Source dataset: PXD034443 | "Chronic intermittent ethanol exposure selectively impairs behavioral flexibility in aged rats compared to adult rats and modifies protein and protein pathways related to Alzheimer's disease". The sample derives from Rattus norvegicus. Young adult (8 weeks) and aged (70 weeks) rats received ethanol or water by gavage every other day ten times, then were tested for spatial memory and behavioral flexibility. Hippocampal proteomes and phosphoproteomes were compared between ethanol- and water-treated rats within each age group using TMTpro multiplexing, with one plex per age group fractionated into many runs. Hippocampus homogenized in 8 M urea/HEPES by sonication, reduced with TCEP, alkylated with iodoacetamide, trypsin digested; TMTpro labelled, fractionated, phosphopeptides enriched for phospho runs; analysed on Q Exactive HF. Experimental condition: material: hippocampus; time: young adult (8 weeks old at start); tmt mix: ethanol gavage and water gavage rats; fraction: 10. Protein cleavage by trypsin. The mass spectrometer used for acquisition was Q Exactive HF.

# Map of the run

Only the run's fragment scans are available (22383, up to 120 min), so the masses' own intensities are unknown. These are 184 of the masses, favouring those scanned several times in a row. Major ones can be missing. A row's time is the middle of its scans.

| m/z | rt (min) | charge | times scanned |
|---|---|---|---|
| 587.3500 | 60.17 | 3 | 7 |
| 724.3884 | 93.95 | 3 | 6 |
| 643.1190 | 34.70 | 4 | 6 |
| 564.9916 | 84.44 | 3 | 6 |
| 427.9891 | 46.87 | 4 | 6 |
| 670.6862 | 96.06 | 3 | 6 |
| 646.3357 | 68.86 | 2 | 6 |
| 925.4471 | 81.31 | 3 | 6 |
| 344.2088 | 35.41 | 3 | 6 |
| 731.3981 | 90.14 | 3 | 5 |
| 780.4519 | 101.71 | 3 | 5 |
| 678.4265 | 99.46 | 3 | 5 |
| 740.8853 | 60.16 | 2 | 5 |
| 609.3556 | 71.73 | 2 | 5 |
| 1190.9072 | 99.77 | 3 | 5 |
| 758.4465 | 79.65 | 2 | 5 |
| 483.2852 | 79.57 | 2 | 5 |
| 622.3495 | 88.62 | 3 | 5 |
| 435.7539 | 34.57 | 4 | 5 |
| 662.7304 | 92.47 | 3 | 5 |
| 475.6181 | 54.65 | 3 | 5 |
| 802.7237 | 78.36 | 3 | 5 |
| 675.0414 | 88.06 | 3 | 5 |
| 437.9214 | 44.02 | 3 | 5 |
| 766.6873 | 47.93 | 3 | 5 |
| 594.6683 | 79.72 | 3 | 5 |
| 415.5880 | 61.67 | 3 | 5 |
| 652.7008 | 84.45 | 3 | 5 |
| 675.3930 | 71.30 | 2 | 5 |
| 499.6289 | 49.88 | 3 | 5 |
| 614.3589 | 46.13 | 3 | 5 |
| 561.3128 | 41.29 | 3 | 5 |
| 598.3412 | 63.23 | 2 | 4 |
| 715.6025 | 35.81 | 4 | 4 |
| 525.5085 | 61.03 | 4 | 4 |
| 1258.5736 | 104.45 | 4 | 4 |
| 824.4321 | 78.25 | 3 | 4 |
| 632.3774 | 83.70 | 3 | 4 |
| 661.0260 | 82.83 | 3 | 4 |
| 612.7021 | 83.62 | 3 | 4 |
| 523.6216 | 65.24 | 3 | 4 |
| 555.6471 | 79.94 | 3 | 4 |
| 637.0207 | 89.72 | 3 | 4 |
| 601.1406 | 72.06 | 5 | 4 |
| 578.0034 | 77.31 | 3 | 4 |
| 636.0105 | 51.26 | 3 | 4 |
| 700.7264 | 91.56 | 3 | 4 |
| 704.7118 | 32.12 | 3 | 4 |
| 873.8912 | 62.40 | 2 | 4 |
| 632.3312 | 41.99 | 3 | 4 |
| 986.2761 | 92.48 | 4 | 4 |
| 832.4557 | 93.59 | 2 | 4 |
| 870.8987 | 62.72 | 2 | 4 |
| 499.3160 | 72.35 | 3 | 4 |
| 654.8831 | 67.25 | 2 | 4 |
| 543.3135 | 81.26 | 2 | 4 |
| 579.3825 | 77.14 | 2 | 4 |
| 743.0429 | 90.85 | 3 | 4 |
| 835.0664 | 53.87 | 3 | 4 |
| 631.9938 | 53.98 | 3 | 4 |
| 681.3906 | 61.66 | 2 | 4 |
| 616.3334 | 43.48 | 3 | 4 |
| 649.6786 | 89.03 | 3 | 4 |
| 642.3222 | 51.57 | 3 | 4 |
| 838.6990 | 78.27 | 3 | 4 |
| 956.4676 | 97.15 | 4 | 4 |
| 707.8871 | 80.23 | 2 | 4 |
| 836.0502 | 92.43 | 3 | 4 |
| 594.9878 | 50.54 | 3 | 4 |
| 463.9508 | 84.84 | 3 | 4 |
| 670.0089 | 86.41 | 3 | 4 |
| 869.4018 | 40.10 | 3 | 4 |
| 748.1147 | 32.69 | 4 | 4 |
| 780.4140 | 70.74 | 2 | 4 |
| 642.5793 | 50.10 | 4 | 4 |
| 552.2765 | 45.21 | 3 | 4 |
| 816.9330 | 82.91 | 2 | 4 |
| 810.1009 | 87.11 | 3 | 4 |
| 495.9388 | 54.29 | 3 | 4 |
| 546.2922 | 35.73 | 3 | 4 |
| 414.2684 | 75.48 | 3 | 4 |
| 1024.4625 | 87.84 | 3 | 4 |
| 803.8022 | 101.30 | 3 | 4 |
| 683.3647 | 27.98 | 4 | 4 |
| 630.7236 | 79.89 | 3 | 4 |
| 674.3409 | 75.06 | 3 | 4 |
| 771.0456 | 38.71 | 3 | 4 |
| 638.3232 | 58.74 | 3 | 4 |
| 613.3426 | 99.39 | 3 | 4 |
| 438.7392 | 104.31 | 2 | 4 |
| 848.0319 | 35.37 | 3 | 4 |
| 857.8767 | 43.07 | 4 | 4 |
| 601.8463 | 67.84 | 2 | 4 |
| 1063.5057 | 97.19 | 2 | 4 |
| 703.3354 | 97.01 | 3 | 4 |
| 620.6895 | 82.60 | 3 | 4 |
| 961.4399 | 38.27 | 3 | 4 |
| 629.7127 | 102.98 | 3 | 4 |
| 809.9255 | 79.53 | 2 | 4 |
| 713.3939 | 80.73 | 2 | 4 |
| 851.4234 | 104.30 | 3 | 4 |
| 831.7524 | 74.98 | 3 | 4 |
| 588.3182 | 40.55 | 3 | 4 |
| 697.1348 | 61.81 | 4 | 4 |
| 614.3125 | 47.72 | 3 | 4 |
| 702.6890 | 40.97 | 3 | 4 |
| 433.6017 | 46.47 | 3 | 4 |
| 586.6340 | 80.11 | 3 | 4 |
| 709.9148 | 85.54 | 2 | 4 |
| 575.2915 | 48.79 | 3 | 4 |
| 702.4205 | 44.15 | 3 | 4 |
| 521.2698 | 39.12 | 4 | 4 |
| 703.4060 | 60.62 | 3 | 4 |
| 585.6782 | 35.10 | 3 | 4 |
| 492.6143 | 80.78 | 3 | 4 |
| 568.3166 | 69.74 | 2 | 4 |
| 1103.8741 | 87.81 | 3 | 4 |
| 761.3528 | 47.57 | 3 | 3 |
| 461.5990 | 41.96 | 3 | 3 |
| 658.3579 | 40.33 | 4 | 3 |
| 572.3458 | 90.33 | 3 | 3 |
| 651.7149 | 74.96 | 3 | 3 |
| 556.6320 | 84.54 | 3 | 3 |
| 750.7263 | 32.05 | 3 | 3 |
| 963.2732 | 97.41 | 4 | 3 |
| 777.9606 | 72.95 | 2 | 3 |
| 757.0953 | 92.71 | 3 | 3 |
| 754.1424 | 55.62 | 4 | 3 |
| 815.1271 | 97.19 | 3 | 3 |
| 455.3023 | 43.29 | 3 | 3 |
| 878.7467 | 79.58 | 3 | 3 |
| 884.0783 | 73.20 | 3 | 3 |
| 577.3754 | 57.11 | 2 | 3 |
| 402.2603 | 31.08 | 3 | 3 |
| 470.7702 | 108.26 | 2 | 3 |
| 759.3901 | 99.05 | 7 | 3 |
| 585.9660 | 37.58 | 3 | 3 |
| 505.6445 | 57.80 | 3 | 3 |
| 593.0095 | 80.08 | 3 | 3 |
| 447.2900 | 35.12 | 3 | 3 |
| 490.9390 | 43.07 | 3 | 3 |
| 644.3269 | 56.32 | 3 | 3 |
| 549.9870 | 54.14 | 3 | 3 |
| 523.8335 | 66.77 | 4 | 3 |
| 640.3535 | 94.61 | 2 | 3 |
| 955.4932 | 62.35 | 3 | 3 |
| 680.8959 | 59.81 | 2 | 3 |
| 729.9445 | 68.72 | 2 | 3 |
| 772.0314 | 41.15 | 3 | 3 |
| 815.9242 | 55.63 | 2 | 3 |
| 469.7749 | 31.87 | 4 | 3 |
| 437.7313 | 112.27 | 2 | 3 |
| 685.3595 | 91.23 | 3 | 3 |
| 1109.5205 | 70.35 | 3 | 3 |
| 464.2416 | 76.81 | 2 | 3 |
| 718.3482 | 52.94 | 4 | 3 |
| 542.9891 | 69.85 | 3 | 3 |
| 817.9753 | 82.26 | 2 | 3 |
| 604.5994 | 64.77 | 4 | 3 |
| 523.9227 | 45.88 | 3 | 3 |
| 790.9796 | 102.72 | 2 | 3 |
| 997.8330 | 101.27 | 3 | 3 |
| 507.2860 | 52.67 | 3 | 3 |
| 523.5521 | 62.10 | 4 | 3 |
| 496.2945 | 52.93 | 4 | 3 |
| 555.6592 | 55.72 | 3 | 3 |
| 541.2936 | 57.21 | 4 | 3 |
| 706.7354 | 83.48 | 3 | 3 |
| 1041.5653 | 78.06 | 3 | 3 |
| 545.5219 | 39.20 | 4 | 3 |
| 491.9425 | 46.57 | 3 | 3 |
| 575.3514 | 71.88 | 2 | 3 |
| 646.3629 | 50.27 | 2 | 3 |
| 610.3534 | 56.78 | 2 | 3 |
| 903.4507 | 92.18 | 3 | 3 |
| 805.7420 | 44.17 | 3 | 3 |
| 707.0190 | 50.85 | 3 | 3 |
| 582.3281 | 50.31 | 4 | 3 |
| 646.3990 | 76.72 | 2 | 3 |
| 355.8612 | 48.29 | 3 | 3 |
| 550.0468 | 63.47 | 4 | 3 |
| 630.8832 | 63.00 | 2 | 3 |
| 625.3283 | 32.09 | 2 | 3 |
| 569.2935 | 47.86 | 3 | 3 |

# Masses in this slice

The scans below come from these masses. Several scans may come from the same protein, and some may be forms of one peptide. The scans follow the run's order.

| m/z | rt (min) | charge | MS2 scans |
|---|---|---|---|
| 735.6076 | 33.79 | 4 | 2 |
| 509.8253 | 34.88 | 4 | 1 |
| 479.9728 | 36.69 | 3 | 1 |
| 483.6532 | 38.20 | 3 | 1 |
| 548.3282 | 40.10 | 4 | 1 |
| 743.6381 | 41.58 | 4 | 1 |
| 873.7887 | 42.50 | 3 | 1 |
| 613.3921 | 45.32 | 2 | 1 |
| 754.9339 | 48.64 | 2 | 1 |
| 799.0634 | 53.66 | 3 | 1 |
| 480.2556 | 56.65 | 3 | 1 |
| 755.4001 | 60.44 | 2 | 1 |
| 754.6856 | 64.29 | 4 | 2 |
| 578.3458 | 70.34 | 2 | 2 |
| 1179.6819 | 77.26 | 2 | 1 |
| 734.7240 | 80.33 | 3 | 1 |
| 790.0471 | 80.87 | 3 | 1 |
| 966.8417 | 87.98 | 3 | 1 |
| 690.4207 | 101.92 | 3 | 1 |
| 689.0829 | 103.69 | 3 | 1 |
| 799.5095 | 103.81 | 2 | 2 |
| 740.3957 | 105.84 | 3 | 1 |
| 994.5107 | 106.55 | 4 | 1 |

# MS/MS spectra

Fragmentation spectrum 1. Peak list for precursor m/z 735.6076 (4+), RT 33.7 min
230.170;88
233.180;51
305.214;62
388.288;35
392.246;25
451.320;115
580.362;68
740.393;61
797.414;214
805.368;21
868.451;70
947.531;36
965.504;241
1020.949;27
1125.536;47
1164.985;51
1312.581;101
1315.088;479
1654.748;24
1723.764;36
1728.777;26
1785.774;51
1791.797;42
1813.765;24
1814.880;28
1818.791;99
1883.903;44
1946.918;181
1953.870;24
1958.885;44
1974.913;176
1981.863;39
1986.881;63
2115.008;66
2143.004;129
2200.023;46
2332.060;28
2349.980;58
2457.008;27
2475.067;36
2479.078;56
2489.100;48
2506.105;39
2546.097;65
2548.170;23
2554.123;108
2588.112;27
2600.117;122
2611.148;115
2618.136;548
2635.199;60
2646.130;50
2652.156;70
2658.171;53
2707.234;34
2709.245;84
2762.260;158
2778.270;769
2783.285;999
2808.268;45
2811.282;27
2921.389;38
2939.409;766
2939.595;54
Assignments: none made
Assignment: no peptide assigned

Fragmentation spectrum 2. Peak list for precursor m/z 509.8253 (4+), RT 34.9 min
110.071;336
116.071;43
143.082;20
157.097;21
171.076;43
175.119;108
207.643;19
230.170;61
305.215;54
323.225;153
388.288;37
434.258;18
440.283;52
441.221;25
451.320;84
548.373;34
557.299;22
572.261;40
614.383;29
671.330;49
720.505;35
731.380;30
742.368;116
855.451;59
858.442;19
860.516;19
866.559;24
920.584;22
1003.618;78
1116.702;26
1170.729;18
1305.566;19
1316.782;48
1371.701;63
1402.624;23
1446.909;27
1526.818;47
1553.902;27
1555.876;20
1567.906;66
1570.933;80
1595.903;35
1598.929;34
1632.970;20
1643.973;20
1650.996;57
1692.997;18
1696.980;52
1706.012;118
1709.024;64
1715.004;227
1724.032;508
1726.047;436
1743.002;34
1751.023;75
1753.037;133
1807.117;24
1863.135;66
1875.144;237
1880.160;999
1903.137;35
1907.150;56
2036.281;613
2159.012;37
Assignments: 110.071 (immonium H), 175.119 (y1), 305.215 (whole tag), 434.258 (b1), 720.505 (y3), 866.559 (b2), 920.584 (y5), 1003.618 (b3), 1116.702 (b4), 1170.729 (y7), 1316.782 (b6), 2036.281 (precursor)
Assignment: (+304.21)-EK(+304.21)HLAEIK(+304.21)R
Est. probability: 0.90
Lower-ranked matches: none

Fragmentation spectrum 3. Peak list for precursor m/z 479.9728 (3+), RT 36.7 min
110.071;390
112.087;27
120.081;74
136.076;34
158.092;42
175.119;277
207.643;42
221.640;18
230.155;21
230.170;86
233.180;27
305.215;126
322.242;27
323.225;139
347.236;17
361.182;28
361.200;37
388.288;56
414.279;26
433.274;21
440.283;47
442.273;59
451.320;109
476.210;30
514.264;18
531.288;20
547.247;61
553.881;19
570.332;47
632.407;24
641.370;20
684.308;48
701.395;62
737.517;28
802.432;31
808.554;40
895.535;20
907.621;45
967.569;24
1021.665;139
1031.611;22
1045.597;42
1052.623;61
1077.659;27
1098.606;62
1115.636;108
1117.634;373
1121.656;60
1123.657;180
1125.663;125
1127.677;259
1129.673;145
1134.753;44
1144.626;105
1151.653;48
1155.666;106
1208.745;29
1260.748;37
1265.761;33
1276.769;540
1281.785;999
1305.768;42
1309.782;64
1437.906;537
Assignments: 112.087 (immonium R-NH3), 158.092 (y1-NH3), 175.119 (y1), 305.215 (whole tag), 514.264 (y4-NH3), 531.288 (y4), 701.395 (y6), 737.517 (b1), 808.554 (b2), 907.621 (b3), 1021.665 (b4), 1134.753 (b5), 1437.906 (precursor)
Assignment: (+304.21)-K(+304.21)AVNLER
Est. probability: 0.90
Lower-ranked matches: none

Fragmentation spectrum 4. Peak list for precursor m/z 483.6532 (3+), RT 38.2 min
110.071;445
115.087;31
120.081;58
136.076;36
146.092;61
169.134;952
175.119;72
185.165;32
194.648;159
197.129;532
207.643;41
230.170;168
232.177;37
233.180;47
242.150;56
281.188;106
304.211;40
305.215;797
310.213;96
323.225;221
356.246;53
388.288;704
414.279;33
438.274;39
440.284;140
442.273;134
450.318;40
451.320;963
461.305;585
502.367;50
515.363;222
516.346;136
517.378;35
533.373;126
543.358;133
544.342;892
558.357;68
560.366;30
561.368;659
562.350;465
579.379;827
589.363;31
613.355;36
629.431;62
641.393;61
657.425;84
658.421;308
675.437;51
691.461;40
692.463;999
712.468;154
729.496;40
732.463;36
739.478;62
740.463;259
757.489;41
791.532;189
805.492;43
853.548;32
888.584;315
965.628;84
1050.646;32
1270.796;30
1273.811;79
Assignments: 169.134 (int. PV-CO), 197.129 (int. PV), 242.150 (int. LQ), 281.188 (b2 2+), 305.215 (whole tag), 310.213 (int. PVL), 438.274 (int. PVLQ), 451.320 (y1), 533.373 (a2), 543.358 (b2-H2O), 544.342 (b2-NH3), 561.368 (b2), 562.350 (y2-NH3), 579.379 (y2), 629.431 (int. K(+304.21)PV), 641.393 (b3-NH3), 658.421 (b3), 675.437 (y3-NH3), 692.463 (y3), 729.496 (a4), 739.478 (b4-H2O), 740.463 (b4-NH3), 757.489 (b4), 791.532 (y4), 853.548 (b5-NH3), 888.584 (y5)
Assignment: QK(+304.21)PVLQK(+304.21)
Est. probability: 0.99
Lower-ranked matches: none

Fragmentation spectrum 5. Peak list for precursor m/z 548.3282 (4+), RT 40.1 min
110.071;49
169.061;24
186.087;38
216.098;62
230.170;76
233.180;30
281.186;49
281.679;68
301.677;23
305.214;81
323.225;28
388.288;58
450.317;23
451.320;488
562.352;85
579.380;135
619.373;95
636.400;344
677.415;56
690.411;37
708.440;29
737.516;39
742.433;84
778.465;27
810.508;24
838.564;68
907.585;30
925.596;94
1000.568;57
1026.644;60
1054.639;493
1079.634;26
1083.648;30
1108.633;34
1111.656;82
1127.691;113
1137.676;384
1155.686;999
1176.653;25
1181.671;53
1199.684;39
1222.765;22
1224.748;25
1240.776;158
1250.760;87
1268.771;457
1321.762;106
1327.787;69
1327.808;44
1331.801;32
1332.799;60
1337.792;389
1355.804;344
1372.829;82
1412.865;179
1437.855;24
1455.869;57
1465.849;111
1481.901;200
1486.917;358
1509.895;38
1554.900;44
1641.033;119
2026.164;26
Assignments: 186.087 (int. GQ), 216.098 (int. SQ), 281.679 (y2-NH3 2+), 305.214 (whole tag), 451.320 (y1), 562.352 (y2-NH3), 579.380 (y2), 619.373 (y3-NH3), 636.400 (y3), 690.411 (y4-NH3), 737.516 (b1), 742.433 (b8 2+), 838.564 (b2), 907.585 (b3-H2O), 925.596 (b3), 1026.644 (a4), 1054.639 (b4), 1127.691 (a5), 1137.676 (b5-H2O), 1155.686 (b5), 1240.776 (a6), 1250.760 (b6-H2O), 1268.771 (b6), 1327.808 (a7), 1337.792 (b7-H2O), 1355.804 (b7), 1465.849 (b8-H2O), 1554.900 (b9)
Assignment: (+304.21)-K(+304.21)TSETLSQAGQK(+304.21)
Est. probability: 0.99
Lower-ranked matches: none

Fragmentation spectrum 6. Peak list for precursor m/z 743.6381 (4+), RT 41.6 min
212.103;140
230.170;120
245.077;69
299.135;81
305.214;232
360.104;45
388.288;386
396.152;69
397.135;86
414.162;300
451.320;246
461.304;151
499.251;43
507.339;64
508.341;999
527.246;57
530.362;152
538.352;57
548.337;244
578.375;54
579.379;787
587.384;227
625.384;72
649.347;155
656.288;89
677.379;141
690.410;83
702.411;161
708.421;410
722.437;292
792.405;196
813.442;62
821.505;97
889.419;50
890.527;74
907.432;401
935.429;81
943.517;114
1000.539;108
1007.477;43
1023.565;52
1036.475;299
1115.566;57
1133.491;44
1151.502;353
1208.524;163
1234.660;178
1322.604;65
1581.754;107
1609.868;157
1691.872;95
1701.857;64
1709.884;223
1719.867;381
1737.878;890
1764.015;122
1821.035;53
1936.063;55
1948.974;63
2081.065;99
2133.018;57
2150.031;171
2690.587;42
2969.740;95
Assignments: none made
Assignment: no reliable match

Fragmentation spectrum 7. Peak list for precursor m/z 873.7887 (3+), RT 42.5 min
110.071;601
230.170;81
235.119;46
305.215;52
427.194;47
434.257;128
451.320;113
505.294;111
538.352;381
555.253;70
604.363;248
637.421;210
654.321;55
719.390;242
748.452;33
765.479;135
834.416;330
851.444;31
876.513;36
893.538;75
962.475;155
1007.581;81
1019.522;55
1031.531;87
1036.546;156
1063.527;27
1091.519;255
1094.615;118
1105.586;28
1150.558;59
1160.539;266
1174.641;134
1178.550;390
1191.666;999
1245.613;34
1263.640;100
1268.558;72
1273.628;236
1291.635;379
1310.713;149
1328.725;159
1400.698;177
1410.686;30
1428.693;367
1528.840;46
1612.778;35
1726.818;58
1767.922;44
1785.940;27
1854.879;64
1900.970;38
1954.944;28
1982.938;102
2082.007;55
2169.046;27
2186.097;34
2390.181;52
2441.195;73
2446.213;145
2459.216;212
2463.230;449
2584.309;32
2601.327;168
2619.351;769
Assignments: 110.071 (immonium H), 235.119 (int. HP), 305.215 (whole tag), 427.194 (int. PSNQ), 434.257 (b1), 451.320 (y1), 505.294 (b2), 538.352 (y2), 555.253 (int. PSNQQ), 604.363 (b3), 637.421 (y3), 654.321 (int. PSNQQV), 719.390 (b4), 748.452 (y4-NH3), 765.479 (y4), 834.416 (b5), 876.513 (y5-NH3), 893.538 (y5), 962.475 (b6), 1007.581 (y6), 1063.527 (a7), 1091.519 (b7), 1094.615 (y7), 1150.558 (a8), 1160.539 (b8-H2O), 1174.641 (y8-NH3), 1178.550 (b8), 1191.666 (y8), 1263.640 (a9), 1273.628 (b9-H2O), 1291.635 (b9), 1310.713 (y9-H2O), 1328.725 (y9), 1400.698 (a10), 1410.686 (b10-H2O), 1428.693 (b10), 1528.840 (y11), 1612.778 (b12), 1726.818 (b13), 1767.922 (y13-H2O), 1785.940 (y13), 1854.879 (b14), 1900.970 (y14), 1954.944 (a15), 1982.938 (b15), 2082.007 (b16), 2169.046 (b17), 2186.097 (y17), 2619.351 (precursor)
Assignment: (+304.21)-EAVDDQESLHPSNQQVSK(+304.21)
Est. probability: 0.99
Lower-ranked matches: none

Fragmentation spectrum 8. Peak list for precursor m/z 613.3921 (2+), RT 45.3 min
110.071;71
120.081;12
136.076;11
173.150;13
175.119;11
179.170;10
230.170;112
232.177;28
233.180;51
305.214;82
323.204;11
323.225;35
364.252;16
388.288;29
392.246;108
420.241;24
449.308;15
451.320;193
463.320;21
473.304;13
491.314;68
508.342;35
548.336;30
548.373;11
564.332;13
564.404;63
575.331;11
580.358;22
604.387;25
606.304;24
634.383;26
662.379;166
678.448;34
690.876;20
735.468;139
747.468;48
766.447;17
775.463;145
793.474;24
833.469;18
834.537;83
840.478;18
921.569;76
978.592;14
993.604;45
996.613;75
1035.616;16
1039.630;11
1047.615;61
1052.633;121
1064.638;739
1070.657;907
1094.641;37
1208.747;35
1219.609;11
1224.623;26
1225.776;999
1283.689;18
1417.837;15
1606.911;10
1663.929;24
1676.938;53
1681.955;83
Assignments: 305.214 (whole tag), 451.320 (y1), 491.314 (y2-NH3), 508.342 (y2), 548.336 (b3), 604.387 (precursor-H2O 2+), 678.448 (y4), 747.468 (y5-H2O), 775.463 (b6), 1225.776 (precursor)
Assignment: (+304.21)-GVSGLGK(+304.21)
Est. probability: 0.80
Lower-ranked matches: another sequence or form 0.20

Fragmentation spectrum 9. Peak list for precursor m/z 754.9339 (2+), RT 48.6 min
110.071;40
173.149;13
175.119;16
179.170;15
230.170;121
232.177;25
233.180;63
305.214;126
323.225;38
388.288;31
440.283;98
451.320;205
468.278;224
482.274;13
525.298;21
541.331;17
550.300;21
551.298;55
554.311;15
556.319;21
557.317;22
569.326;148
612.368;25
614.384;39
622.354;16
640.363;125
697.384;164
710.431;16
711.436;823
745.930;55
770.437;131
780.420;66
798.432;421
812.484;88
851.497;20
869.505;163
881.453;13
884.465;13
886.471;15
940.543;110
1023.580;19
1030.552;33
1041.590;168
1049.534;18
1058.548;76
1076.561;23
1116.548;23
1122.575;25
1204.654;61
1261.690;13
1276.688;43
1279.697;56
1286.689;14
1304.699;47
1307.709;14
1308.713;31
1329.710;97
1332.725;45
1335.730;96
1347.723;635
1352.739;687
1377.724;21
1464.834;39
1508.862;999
Assignments: 305.214 (whole tag), 440.283 (a1), 451.320 (y1), 468.278 (b1), 541.331 (a2), 569.326 (b2), 612.368 (a3), 614.384 (y2), 622.354 (b3-H2O), 640.363 (b3), 697.384 (b4), 711.436 (y3), 745.930 (precursor-H2O 2+), 770.437 (a5), 780.420 (b5-H2O), 798.432 (b5), 812.484 (y4), 851.497 (y5-H2O), 869.505 (y5), 940.543 (y6), 1023.580 (y7-H2O), 1030.552 (a7), 1041.590 (y7), 1058.548 (b7), 1508.862 (precursor)
Assignment: (+304.21)-YTAGTPYK(+304.21)
Est. probability: 0.99
Lower-ranked matches: none

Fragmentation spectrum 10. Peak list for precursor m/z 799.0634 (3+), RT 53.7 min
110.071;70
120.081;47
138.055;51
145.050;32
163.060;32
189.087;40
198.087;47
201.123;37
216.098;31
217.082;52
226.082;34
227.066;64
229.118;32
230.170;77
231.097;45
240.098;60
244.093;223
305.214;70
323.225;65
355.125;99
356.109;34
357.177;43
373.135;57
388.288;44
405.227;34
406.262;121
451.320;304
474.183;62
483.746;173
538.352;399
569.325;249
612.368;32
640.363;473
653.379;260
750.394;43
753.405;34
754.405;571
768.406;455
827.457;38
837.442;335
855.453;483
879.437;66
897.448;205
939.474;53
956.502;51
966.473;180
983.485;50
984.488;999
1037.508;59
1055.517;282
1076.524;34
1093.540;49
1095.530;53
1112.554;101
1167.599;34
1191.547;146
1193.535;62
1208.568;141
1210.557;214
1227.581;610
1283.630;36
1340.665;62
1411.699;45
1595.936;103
Assignments: 189.087 (int. SE-CO), 198.087 (int. NT-H2O), 201.123 (int. DL-CO), 216.098 (int. NT), 217.082 (int. SE), 229.118 (int. DL), 231.097 (int. TE), 244.093 (int. QD), 305.214 (whole tag), 355.125 (int. EQD-H2O), 357.177 (int. QDL), 373.135 (int. EQD), 406.262 (b1), 451.320 (y1), 474.183 (int. TEQD), 538.352 (y2), 569.325 (b2), 612.368 (a3), 640.363 (b3), 653.379 (y3), 750.394 (y4-H2O), 754.405 (b4), 768.406 (y4), 827.457 (a5), 837.442 (b5-H2O), 855.453 (b5), 879.437 (y5-H2O), 897.448 (y5), 956.502 (a6), 984.488 (b6), 1037.508 (y7-H2O), 1055.517 (y7), 1095.530 (b7-NH3), 1112.554 (b7), 1210.557 (b8-NH3), 1227.581 (b8), 1283.630 (y9), 1340.665 (b9), 1411.699 (b10)
Assignment: (+304.21)-TYANTEQDLASEDDSK(+304.21)
Est. probability: 0.99
Lower-ranked matches: none

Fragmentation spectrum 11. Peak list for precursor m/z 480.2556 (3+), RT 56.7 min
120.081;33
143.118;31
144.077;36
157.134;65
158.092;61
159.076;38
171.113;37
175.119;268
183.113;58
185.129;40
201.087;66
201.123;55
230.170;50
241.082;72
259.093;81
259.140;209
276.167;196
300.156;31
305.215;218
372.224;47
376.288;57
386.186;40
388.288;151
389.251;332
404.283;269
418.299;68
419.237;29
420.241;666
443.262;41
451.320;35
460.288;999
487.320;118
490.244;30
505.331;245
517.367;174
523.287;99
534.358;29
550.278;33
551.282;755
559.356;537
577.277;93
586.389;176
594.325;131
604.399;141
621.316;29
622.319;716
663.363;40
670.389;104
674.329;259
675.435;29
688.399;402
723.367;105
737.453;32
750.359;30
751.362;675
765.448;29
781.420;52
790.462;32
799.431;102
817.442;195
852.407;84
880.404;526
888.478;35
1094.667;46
Assignments: 143.118 (int. VA-CO), 157.134 (int. AI-CO), 158.092 (y1-NH3), 171.113 (int. VA), 175.119 (y1), 185.129 (int. AI), 201.087 (int. AE), 241.082 (int. EE-H2O), 259.093 (int. EE), 259.140 (y2-NH3), 276.167 (y2), 300.156 (int. EVA), 305.215 (whole tag), 372.224 (y3-NH3), 389.251 (y3), 420.241 (b1), 443.262 (y4-NH3), 460.288 (y4), 523.287 (a2), 551.282 (b2), 559.356 (y5), 594.325 (a3), 622.319 (b3), 670.389 (y6-H2O), 688.399 (y6), 723.367 (a4), 751.362 (b4), 799.431 (y7-H2O), 817.442 (y7), 852.407 (a5), 880.404 (b5), 888.478 (y8)
Assignment: (+304.21)-DMAEEVAITR
Est. probability: 0.99
Lower-ranked matches: none

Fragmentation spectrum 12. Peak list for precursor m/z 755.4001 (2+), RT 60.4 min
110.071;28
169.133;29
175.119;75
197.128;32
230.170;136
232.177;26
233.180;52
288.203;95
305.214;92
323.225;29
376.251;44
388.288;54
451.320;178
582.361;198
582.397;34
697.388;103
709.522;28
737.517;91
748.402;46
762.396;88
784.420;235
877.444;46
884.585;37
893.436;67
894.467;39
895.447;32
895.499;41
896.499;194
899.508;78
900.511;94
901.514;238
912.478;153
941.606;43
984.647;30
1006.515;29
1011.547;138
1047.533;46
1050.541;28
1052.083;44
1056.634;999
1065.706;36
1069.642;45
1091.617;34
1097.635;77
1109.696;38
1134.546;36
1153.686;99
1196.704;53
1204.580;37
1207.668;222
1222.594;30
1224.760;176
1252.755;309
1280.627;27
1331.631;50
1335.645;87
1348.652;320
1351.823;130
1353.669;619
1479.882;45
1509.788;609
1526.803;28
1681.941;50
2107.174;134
Assignments: 175.119 (y1), 288.203 (y2), 305.214 (whole tag), 376.251 (b1), 748.402 (y6), 762.396 (b4), 877.444 (y7), 893.436 (b5), 1006.515 (b6), 1134.546 (y9), 1204.580 (b8-H2O), 1222.594 (b8), 1509.788 (precursor)
Assignment: (+304.21)-AQEEMISELR
Est. probability: 0.90
Lower-ranked matches: none
Further peaks fit a co-eluting peptide: (+304.21)-K(+304.21)FGDPVVQSDMK(+304.21) [z=3] - 451.320 (y1), 582.361 (y2), 697.388 (y3), 784.420 (y4), 884.585 (b2), 912.478 (y5), 941.606 (b3), 1011.547 (y6), 1056.634 (b4), 1153.686 (b5), 1207.668 (y8), 1252.755 (b6), 1351.823 (b7), 1479.882 (b8), 1681.941 (b10)

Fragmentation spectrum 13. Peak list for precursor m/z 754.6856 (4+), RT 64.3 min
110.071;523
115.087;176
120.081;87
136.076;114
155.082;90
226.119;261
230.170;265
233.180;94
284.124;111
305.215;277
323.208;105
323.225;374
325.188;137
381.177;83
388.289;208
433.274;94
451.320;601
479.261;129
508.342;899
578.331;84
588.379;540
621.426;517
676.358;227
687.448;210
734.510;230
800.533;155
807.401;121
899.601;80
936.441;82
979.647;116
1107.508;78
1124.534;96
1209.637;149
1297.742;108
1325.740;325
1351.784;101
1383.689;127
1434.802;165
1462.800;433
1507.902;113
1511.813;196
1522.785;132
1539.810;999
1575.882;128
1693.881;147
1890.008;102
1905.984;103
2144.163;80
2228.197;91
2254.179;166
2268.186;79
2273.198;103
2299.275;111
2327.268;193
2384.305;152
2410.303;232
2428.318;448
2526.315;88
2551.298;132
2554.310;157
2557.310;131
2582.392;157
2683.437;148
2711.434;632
Assignments: 110.071 (immonium H), 305.215 (whole tag), 325.188 (int. PVQ), 433.274 (b2), 451.320 (y1), 479.261 (int. PGPVQ), 578.331 (int. PGPVQV), 588.379 (y2), 676.358 (b5), 687.448 (y3), 800.533 (y4), 807.401 (b6), 899.601 (y5), 936.441 (b7), 1107.508 (b9), 1511.813 (a10), 1522.785 (b10-NH3), 1539.810 (b10), 1693.881 (b12), 1890.008 (b14)
Assignment: (+304.21)-GAGDAMENGK(+304.21)PGPVQVVLVHK(+304.21)
Est. probability: 0.99
Lower-ranked matches: none

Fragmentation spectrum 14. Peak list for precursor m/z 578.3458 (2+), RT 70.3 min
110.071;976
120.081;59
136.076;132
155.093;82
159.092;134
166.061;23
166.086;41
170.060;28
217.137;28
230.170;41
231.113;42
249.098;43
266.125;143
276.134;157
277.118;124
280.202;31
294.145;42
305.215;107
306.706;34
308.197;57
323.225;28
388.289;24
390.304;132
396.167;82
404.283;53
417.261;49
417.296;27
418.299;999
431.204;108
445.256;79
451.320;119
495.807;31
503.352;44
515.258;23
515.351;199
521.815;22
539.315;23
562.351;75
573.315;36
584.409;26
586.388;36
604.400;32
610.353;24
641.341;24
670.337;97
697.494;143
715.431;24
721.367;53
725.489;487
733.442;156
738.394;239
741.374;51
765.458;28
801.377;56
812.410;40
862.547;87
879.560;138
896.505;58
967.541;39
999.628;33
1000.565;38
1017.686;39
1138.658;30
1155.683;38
Assignments: 110.071 (immonium H), 120.081 (immonium F), 166.086 (y1), 266.125 (int. HQ), 276.134 (y2-H2O), 277.118 (y2-NH3), 294.145 (y2), 305.215 (whole tag), 308.197 (int. PPI), 390.304 (a1), 418.299 (b1), 431.204 (y3), 445.256 (int. PPIH), 495.807 (b6 2+), 515.351 (b2), 573.315 (int. PPIHQ), 584.409 (a3), 641.341 (y5), 697.494 (a4), 721.367 (y6-NH3), 725.489 (b4), 738.394 (y6), 862.547 (b5), 1155.683 (precursor)
Assignment: (+304.21)-LPPIHQF
Est. probability: 0.95
Lower-ranked matches: none

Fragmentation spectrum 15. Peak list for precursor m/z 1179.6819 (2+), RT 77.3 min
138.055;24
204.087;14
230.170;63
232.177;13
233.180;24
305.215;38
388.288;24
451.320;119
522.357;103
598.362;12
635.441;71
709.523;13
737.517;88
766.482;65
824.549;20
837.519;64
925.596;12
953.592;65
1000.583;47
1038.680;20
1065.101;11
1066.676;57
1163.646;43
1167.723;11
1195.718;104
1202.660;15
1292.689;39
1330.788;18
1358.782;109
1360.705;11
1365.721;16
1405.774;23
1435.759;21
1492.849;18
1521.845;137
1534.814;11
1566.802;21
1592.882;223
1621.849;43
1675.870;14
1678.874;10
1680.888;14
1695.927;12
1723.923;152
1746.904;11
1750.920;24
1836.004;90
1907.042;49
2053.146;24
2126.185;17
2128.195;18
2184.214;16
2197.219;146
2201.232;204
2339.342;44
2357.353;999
Assignments: 305.215 (whole tag), 451.320 (y1), 522.357 (y2), 635.441 (y3), 709.523 (a1), 737.517 (b1), 766.482 (y4), 824.549 (b2), 837.519 (y5), 925.596 (a3), 953.592 (b3), 1000.583 (y6), 1038.680 (a4), 1066.676 (b4), 1163.646 (y7), 1167.723 (a5), 1195.718 (b5), 1292.689 (y8), 1330.788 (a6), 1358.782 (b6), 1405.774 (y9), 1521.845 (b7), 1534.814 (y10), 1592.882 (b8), 1621.849 (y11), 1695.927 (a9), 1723.923 (b9)
Assignment: (+304.21)-K(+304.21)SEIEYYAMLAK(+304.21)
Est. probability: 0.99
Lower-ranked matches: none

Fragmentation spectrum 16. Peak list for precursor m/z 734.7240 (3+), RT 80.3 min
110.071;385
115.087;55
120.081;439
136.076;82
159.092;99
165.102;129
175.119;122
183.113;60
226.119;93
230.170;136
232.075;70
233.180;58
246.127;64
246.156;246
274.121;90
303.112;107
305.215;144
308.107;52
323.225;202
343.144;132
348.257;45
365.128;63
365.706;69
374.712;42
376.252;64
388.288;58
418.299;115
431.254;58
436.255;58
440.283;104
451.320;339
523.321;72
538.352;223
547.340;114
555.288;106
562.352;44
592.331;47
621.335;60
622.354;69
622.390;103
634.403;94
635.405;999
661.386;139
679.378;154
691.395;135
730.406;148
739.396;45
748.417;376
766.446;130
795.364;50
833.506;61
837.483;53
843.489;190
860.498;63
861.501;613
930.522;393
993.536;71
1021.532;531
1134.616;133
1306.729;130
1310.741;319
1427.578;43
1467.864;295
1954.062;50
Assignments: 232.075 (int. C(+57.02)A), 246.127 (int. LC(+57.02)-CO), 274.121 (int. LC(+57.02)), 303.112 (int. C(+57.02)AA), 305.215 (whole tag), 418.299 (b1), 451.320 (y1), 538.352 (y2), 547.340 (b2), 635.405 (y3), 661.386 (b3), 730.406 (b4-H2O), 748.417 (b4), 766.446 (y4), 833.506 (a5), 837.483 (y5), 843.489 (b5-H2O), 861.501 (b5), 993.536 (a6), 1021.532 (b6), 1134.616 (b7)
Assignment: (+304.21)-IENSLC(+57.02)IC(+57.02)AAMPSK(+304.21)
Est. probability: 0.99
Lower-ranked matches: none

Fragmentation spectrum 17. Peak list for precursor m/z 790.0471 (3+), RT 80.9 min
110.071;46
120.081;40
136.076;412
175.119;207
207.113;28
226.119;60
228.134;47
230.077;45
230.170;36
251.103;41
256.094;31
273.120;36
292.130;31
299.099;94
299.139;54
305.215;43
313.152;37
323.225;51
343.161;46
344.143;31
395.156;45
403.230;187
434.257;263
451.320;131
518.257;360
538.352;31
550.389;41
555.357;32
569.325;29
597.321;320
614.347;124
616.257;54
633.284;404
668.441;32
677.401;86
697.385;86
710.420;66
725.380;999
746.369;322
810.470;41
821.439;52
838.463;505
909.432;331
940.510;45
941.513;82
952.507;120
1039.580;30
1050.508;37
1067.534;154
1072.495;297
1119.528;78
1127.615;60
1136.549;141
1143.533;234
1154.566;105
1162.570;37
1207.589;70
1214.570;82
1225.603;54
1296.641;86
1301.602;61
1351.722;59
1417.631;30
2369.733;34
Assignments: 136.076 (immonium Y), 175.119 (y1), 228.134 (int. LN), 230.077 (int. ND), 273.120 (y2-NH3), 292.130 (int. YQ), 305.215 (whole tag), 343.161 (int. LND), 344.143 (int. LN(+0.98)D), 403.230 (y3), 434.257 (b1), 518.257 (y4), 569.325 (a2), 597.321 (b2), 616.257 (y5-NH3), 633.284 (y5), 697.385 (a3), 725.380 (b3), 746.369 (y6), 810.470 (a4), 821.439 (b4-NH3), 838.463 (b4), 909.432 (y7), 952.507 (b5), 1050.508 (b6-NH3), 1067.534 (b6), 1072.495 (y8), 1136.549 (b7-H2O), 1143.533 (y9), 1154.566 (b7), 1207.589 (b8-H2O), 1214.570 (y10), 1225.603 (b8), 1296.641 (b9), 1301.602 (y11)
Assignment: (+304.21)-EYQLNDSAAYYLN(+0.98)DLDR
Est. probability: 0.99
Lower-ranked matches: none

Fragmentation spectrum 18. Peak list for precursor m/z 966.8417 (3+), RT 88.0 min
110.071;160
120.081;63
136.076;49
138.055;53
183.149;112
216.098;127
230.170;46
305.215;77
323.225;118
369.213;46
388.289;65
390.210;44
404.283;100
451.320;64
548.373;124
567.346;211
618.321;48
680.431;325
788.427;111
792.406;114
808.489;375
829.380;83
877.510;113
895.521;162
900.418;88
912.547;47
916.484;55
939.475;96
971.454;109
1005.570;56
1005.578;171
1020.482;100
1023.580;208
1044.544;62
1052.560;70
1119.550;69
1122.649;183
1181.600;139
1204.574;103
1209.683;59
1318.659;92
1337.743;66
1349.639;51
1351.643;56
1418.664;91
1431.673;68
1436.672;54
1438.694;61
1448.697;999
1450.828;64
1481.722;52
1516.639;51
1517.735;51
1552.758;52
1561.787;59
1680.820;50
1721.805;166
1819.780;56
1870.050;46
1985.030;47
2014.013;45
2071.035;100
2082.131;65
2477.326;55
Assignments: 120.081 (immonium F), 136.076 (immonium Y), 216.098 (int. QS), 305.215 (whole tag), 390.210 (y3), 404.283 (b1), 567.346 (b2), 618.321 (y5), 680.431 (b3), 788.427 (y7), 808.489 (b4), 877.510 (b5-H2O), 895.521 (b5), 916.484 (y8), 1005.570 (b6-H2O), 1023.580 (b6), 1044.544 (y9), 1122.649 (b7), 1204.574 (y10), 1209.683 (b8), 1337.743 (b9), 1351.643 (y11), 1431.673 (y12-NH3), 1448.697 (y12), 1450.828 (b10), 1561.787 (y13)
Assignment: (+304.21)-VYLQSQVSQIPFC(+57.02)QQGLDIQSR
Est. probability: 0.99
Lower-ranked matches: none

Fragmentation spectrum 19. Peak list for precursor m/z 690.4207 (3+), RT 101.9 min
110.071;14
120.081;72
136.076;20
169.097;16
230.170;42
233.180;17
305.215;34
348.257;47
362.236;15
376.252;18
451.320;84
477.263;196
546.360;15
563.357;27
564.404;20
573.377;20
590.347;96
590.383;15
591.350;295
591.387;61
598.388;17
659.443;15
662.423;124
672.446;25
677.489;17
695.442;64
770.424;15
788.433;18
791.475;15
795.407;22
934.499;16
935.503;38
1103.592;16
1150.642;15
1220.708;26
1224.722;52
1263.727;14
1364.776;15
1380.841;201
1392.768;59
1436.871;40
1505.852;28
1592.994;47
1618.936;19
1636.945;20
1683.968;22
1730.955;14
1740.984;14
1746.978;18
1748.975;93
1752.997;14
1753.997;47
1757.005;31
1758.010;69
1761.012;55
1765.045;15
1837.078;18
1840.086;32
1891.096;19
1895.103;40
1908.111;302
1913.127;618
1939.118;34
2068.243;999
Assignments: none made
Assignment: no reliable match

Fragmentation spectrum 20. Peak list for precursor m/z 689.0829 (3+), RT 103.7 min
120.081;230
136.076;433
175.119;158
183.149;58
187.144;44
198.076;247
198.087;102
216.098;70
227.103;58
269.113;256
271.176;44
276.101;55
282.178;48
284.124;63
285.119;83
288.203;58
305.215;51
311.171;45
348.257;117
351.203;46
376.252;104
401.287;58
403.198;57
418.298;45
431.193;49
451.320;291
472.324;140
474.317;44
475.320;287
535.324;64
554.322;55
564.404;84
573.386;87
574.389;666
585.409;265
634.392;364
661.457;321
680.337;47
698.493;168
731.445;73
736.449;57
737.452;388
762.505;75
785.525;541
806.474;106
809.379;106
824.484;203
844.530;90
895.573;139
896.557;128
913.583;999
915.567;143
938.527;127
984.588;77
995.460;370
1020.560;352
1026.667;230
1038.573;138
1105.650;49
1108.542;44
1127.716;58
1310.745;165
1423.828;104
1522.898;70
Assignments: 136.076 (immonium Y), 175.119 (y1), 198.087 (int. NT-H2O), 216.098 (int. NT), 271.176 (y2-NH3), 288.203 (y2), 305.215 (whole tag), 348.257 (a1), 376.252 (b1), 401.287 (y3), 472.324 (y4), 475.320 (b2), 574.389 (b3), 585.409 (y5), 698.493 (y6), 737.452 (b4), 785.525 (y7), 806.474 (b5-H2O), 824.484 (b5), 895.573 (y8-H2O), 896.557 (y8-NH3), 913.583 (y8), 938.527 (b6), 1026.667 (y9), 1127.716 (y10)
Assignment: (+304.21)-AVVYSNTIQSIIAIIR
Est. probability: 0.99
Lower-ranked matches: none

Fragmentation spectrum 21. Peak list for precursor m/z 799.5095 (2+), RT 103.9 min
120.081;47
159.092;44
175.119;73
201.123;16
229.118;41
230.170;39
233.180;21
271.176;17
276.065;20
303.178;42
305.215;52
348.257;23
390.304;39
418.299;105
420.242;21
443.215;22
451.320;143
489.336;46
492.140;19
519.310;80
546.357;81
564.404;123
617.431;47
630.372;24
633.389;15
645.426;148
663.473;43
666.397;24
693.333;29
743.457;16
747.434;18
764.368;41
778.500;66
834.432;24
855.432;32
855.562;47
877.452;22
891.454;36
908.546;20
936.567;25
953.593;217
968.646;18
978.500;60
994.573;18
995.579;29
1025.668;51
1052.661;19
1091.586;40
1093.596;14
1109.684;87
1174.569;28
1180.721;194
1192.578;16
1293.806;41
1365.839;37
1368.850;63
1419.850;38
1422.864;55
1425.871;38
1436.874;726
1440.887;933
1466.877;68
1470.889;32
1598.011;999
Assignments: 159.092 (immonium W), 175.119 (y1), 271.176 (y2-NH3), 305.215 (whole tag), 390.304 (a1), 418.299 (b1), 489.336 (b2), 546.357 (b3), 617.431 (a4), 630.372 (y5), 645.426 (b4), 666.397 (int. PLIGWV), 743.457 (y6), 855.562 (b6), 936.567 (y8-NH3), 953.593 (y8), 968.646 (b7), 1025.668 (b8), 1052.661 (y9), 1109.684 (y10), 1180.721 (y11), 1598.011 (precursor)
Assignment: (+304.21)-LAGVPLIGWVLR
Est. probability: 0.99
Lower-ranked matches: none

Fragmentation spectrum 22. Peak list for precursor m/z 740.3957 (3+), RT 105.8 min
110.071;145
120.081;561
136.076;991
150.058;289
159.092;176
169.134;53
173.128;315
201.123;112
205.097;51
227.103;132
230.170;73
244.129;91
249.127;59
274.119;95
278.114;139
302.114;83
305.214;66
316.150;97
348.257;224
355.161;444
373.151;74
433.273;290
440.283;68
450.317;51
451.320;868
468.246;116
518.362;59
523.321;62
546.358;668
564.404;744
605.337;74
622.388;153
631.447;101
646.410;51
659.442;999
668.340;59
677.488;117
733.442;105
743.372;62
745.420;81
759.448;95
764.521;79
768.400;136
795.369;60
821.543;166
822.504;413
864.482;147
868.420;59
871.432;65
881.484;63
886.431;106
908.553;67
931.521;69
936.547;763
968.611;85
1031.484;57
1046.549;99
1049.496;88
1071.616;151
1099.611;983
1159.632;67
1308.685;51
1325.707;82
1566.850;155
Assignments: 120.081 (immonium F), 136.076 (immonium Y), 159.092 (immonium W), 173.128 (a2), 201.123 (b2), 305.214 (whole tag), 316.150 (b3), 373.151 (int. DWA), 451.320 (y1), 564.404 (y2), 668.340 (b6-H2O), 677.488 (y3), 764.521 (y4), 821.543 (y5), 868.420 (b8-H2O), 886.431 (b8), 968.611 (y6), 1031.484 (b9-H2O), 1049.496 (b9)
Assignment: TVDWALAEYMAFGSLLK(+304.21)
Est. probability: 0.99
Lower-ranked matches: none

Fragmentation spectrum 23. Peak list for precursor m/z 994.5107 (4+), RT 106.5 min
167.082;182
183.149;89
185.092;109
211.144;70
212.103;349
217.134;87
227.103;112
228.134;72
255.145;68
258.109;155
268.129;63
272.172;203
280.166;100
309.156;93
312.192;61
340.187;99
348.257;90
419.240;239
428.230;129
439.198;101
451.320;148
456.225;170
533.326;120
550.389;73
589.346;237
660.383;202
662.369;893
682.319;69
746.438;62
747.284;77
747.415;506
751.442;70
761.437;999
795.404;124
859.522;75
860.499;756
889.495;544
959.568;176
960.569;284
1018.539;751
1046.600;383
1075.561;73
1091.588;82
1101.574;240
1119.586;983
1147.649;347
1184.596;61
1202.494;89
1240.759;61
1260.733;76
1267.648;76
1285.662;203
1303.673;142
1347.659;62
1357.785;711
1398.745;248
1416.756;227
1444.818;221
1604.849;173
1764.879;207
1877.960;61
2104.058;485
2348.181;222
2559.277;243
Assignments: 167.082 (int. PS-H2O), 183.149 (int. IP-CO), 185.092 (int. PS), 211.144 (int. IP), 212.103 (int. PN), 227.103 (int. PE), 228.134 (int. VQ), 255.145 (y2-NH3), 258.109 (int. QE), 272.172 (y2), 309.156 (int. PNP), 312.192 (int. PLT), 340.187 (int. PEL), 419.240 (y3), 456.225 (int. PNPF), 533.326 (b2), 589.346 (y5), 660.383 (y6), 662.369 (b3), 682.319 (int. PNPFPE), 747.284 (int. PELC(+57.02)C(+57.02)S), 747.415 (y7), 761.437 (b4), 860.499 (y8), 889.495 (b5), 959.568 (y9), 1018.539 (b6), 1046.600 (y10), 1091.588 (a7), 1101.574 (b7-H2O), 1119.586 (b7), 1147.649 (y11), 1260.733 (y12), 1285.662 (b9-H2O), 1303.673 (b9), 1357.785 (y13), 1398.745 (b10-H2O), 1416.756 (b10), 1444.818 (y14), 1604.849 (y15), 1764.879 (y16), 1877.960 (y17), 2104.058 (y19), 2348.181 (y21), 2559.277 (y23)
Assignment: (+304.21)-DLEVQETPSIPNPFPELC(+57.02)C(+57.02)SPLTSVLSAGLFPR
Est. probability: 0.99
Lower-ranked matches: none

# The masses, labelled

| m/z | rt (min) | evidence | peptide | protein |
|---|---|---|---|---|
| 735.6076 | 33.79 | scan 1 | unknown | - |
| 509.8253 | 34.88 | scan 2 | (+304.21)-EK(+304.21)HLAEIK(+304.21)R | Tpd52 |
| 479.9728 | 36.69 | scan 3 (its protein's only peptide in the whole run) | (+304.21)-K(+304.21)AVNLER | Taco1 (rests on one peptide) |
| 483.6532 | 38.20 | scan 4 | QK(+304.21)PVLQK(+304.21) | Ogdh (or a close relative) |
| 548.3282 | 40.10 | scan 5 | (+304.21)-K(+304.21)TSETLSQAGQK(+304.21) | Tpd52 |
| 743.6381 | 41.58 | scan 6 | unknown | - |
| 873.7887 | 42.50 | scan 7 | (+304.21)-EAVDDQESLHPSNQQVSK(+304.21) | Chgb |
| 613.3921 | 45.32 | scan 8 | (+304.21)-GVSGLGK(+304.21) (uncertain) | Abcc1, if the peptide is right |
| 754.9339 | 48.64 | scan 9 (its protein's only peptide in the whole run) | (+304.21)-YTAGTPYK(+304.21) | Fam168a (rests on one peptide) |
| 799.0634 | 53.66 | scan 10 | (+304.21)-TYANTEQDLASEDDSK(+304.21) | Abcc1 |
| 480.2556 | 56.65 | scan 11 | (+304.21)-DMAEEVAITR | Ogdh |
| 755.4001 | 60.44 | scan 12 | (+304.21)-AQEEMISELR | Cit |
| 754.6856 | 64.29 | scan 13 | (+304.21)-GAGDAMENGK(+304.21)PGPVQVVLVHK(+304.21) | Atl3 |
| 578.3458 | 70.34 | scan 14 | (+304.21)-LPPIHQF | Ak5 |
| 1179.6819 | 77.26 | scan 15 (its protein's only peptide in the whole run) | (+304.21)-K(+304.21)SEIEYYAMLAK(+304.21) | Rpl30 (rests on one peptide) |
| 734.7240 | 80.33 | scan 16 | (+304.21)-IENSLC(+57.02)IC(+57.02)AAMPSK(+304.21) | Cit |
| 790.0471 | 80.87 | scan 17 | (+304.21)-EYQLNDSAAYYLN(+0.98)DLDR | Gnai1 (or a close relative) |
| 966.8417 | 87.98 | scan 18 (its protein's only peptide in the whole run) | (+304.21)-VYLQSQVSQIPFC(+57.02)QQGLDIQSR | Spred1 (rests on one peptide) |
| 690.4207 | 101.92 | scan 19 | unknown | - |
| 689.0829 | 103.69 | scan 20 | (+304.21)-AVVYSNTIQSIIAIIR | Gnai1 |
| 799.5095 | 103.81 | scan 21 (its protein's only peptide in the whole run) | (+304.21)-LAGVPLIGWVLR | Cmas (rests on one peptide) |
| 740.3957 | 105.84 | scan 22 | TVDWALAEYMAFGSLLK(+304.21) | Ogdh (or a close relative) |
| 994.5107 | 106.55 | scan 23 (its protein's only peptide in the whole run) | (+304.21)-DLEVQETPSIPNPFPELC(+57.02)C(+57.02)SPLTSVLSAGLFPR | Grb14 (rests on one peptide) |

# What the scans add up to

- Scans 2 and 5: 2 peptides of Tumor protein D52 (Tpd52, A0ABK0LBP7). These scans cover residues 199-207 and 236-247 of its 346 residues.
- Scans 4, 11 and 22: 3 peptides of 2-oxoglutarate dehydrogenase complex component E1 (Ogdh, Q5XI78). These scans cover residues 533-539, 650-666 and 920-929 of its 1023 residues. 2 of the peptides could also come from a close relative.
- Scans 12 and 16: 2 peptides of Citron rho-interacting kinase (Cit, E9PSL7). These scans cover residues 845-854 and 1722-1735 of its 2055 residues.
- Scans 17 and 20: 2 peptides of Guanine nucleotide-binding protein G(i) subunit alpha-1 (Gnai1, P10824). These scans cover residues 71-86 and 145-161 of its 354 residues. 1 of the peptides could also come from a close relative.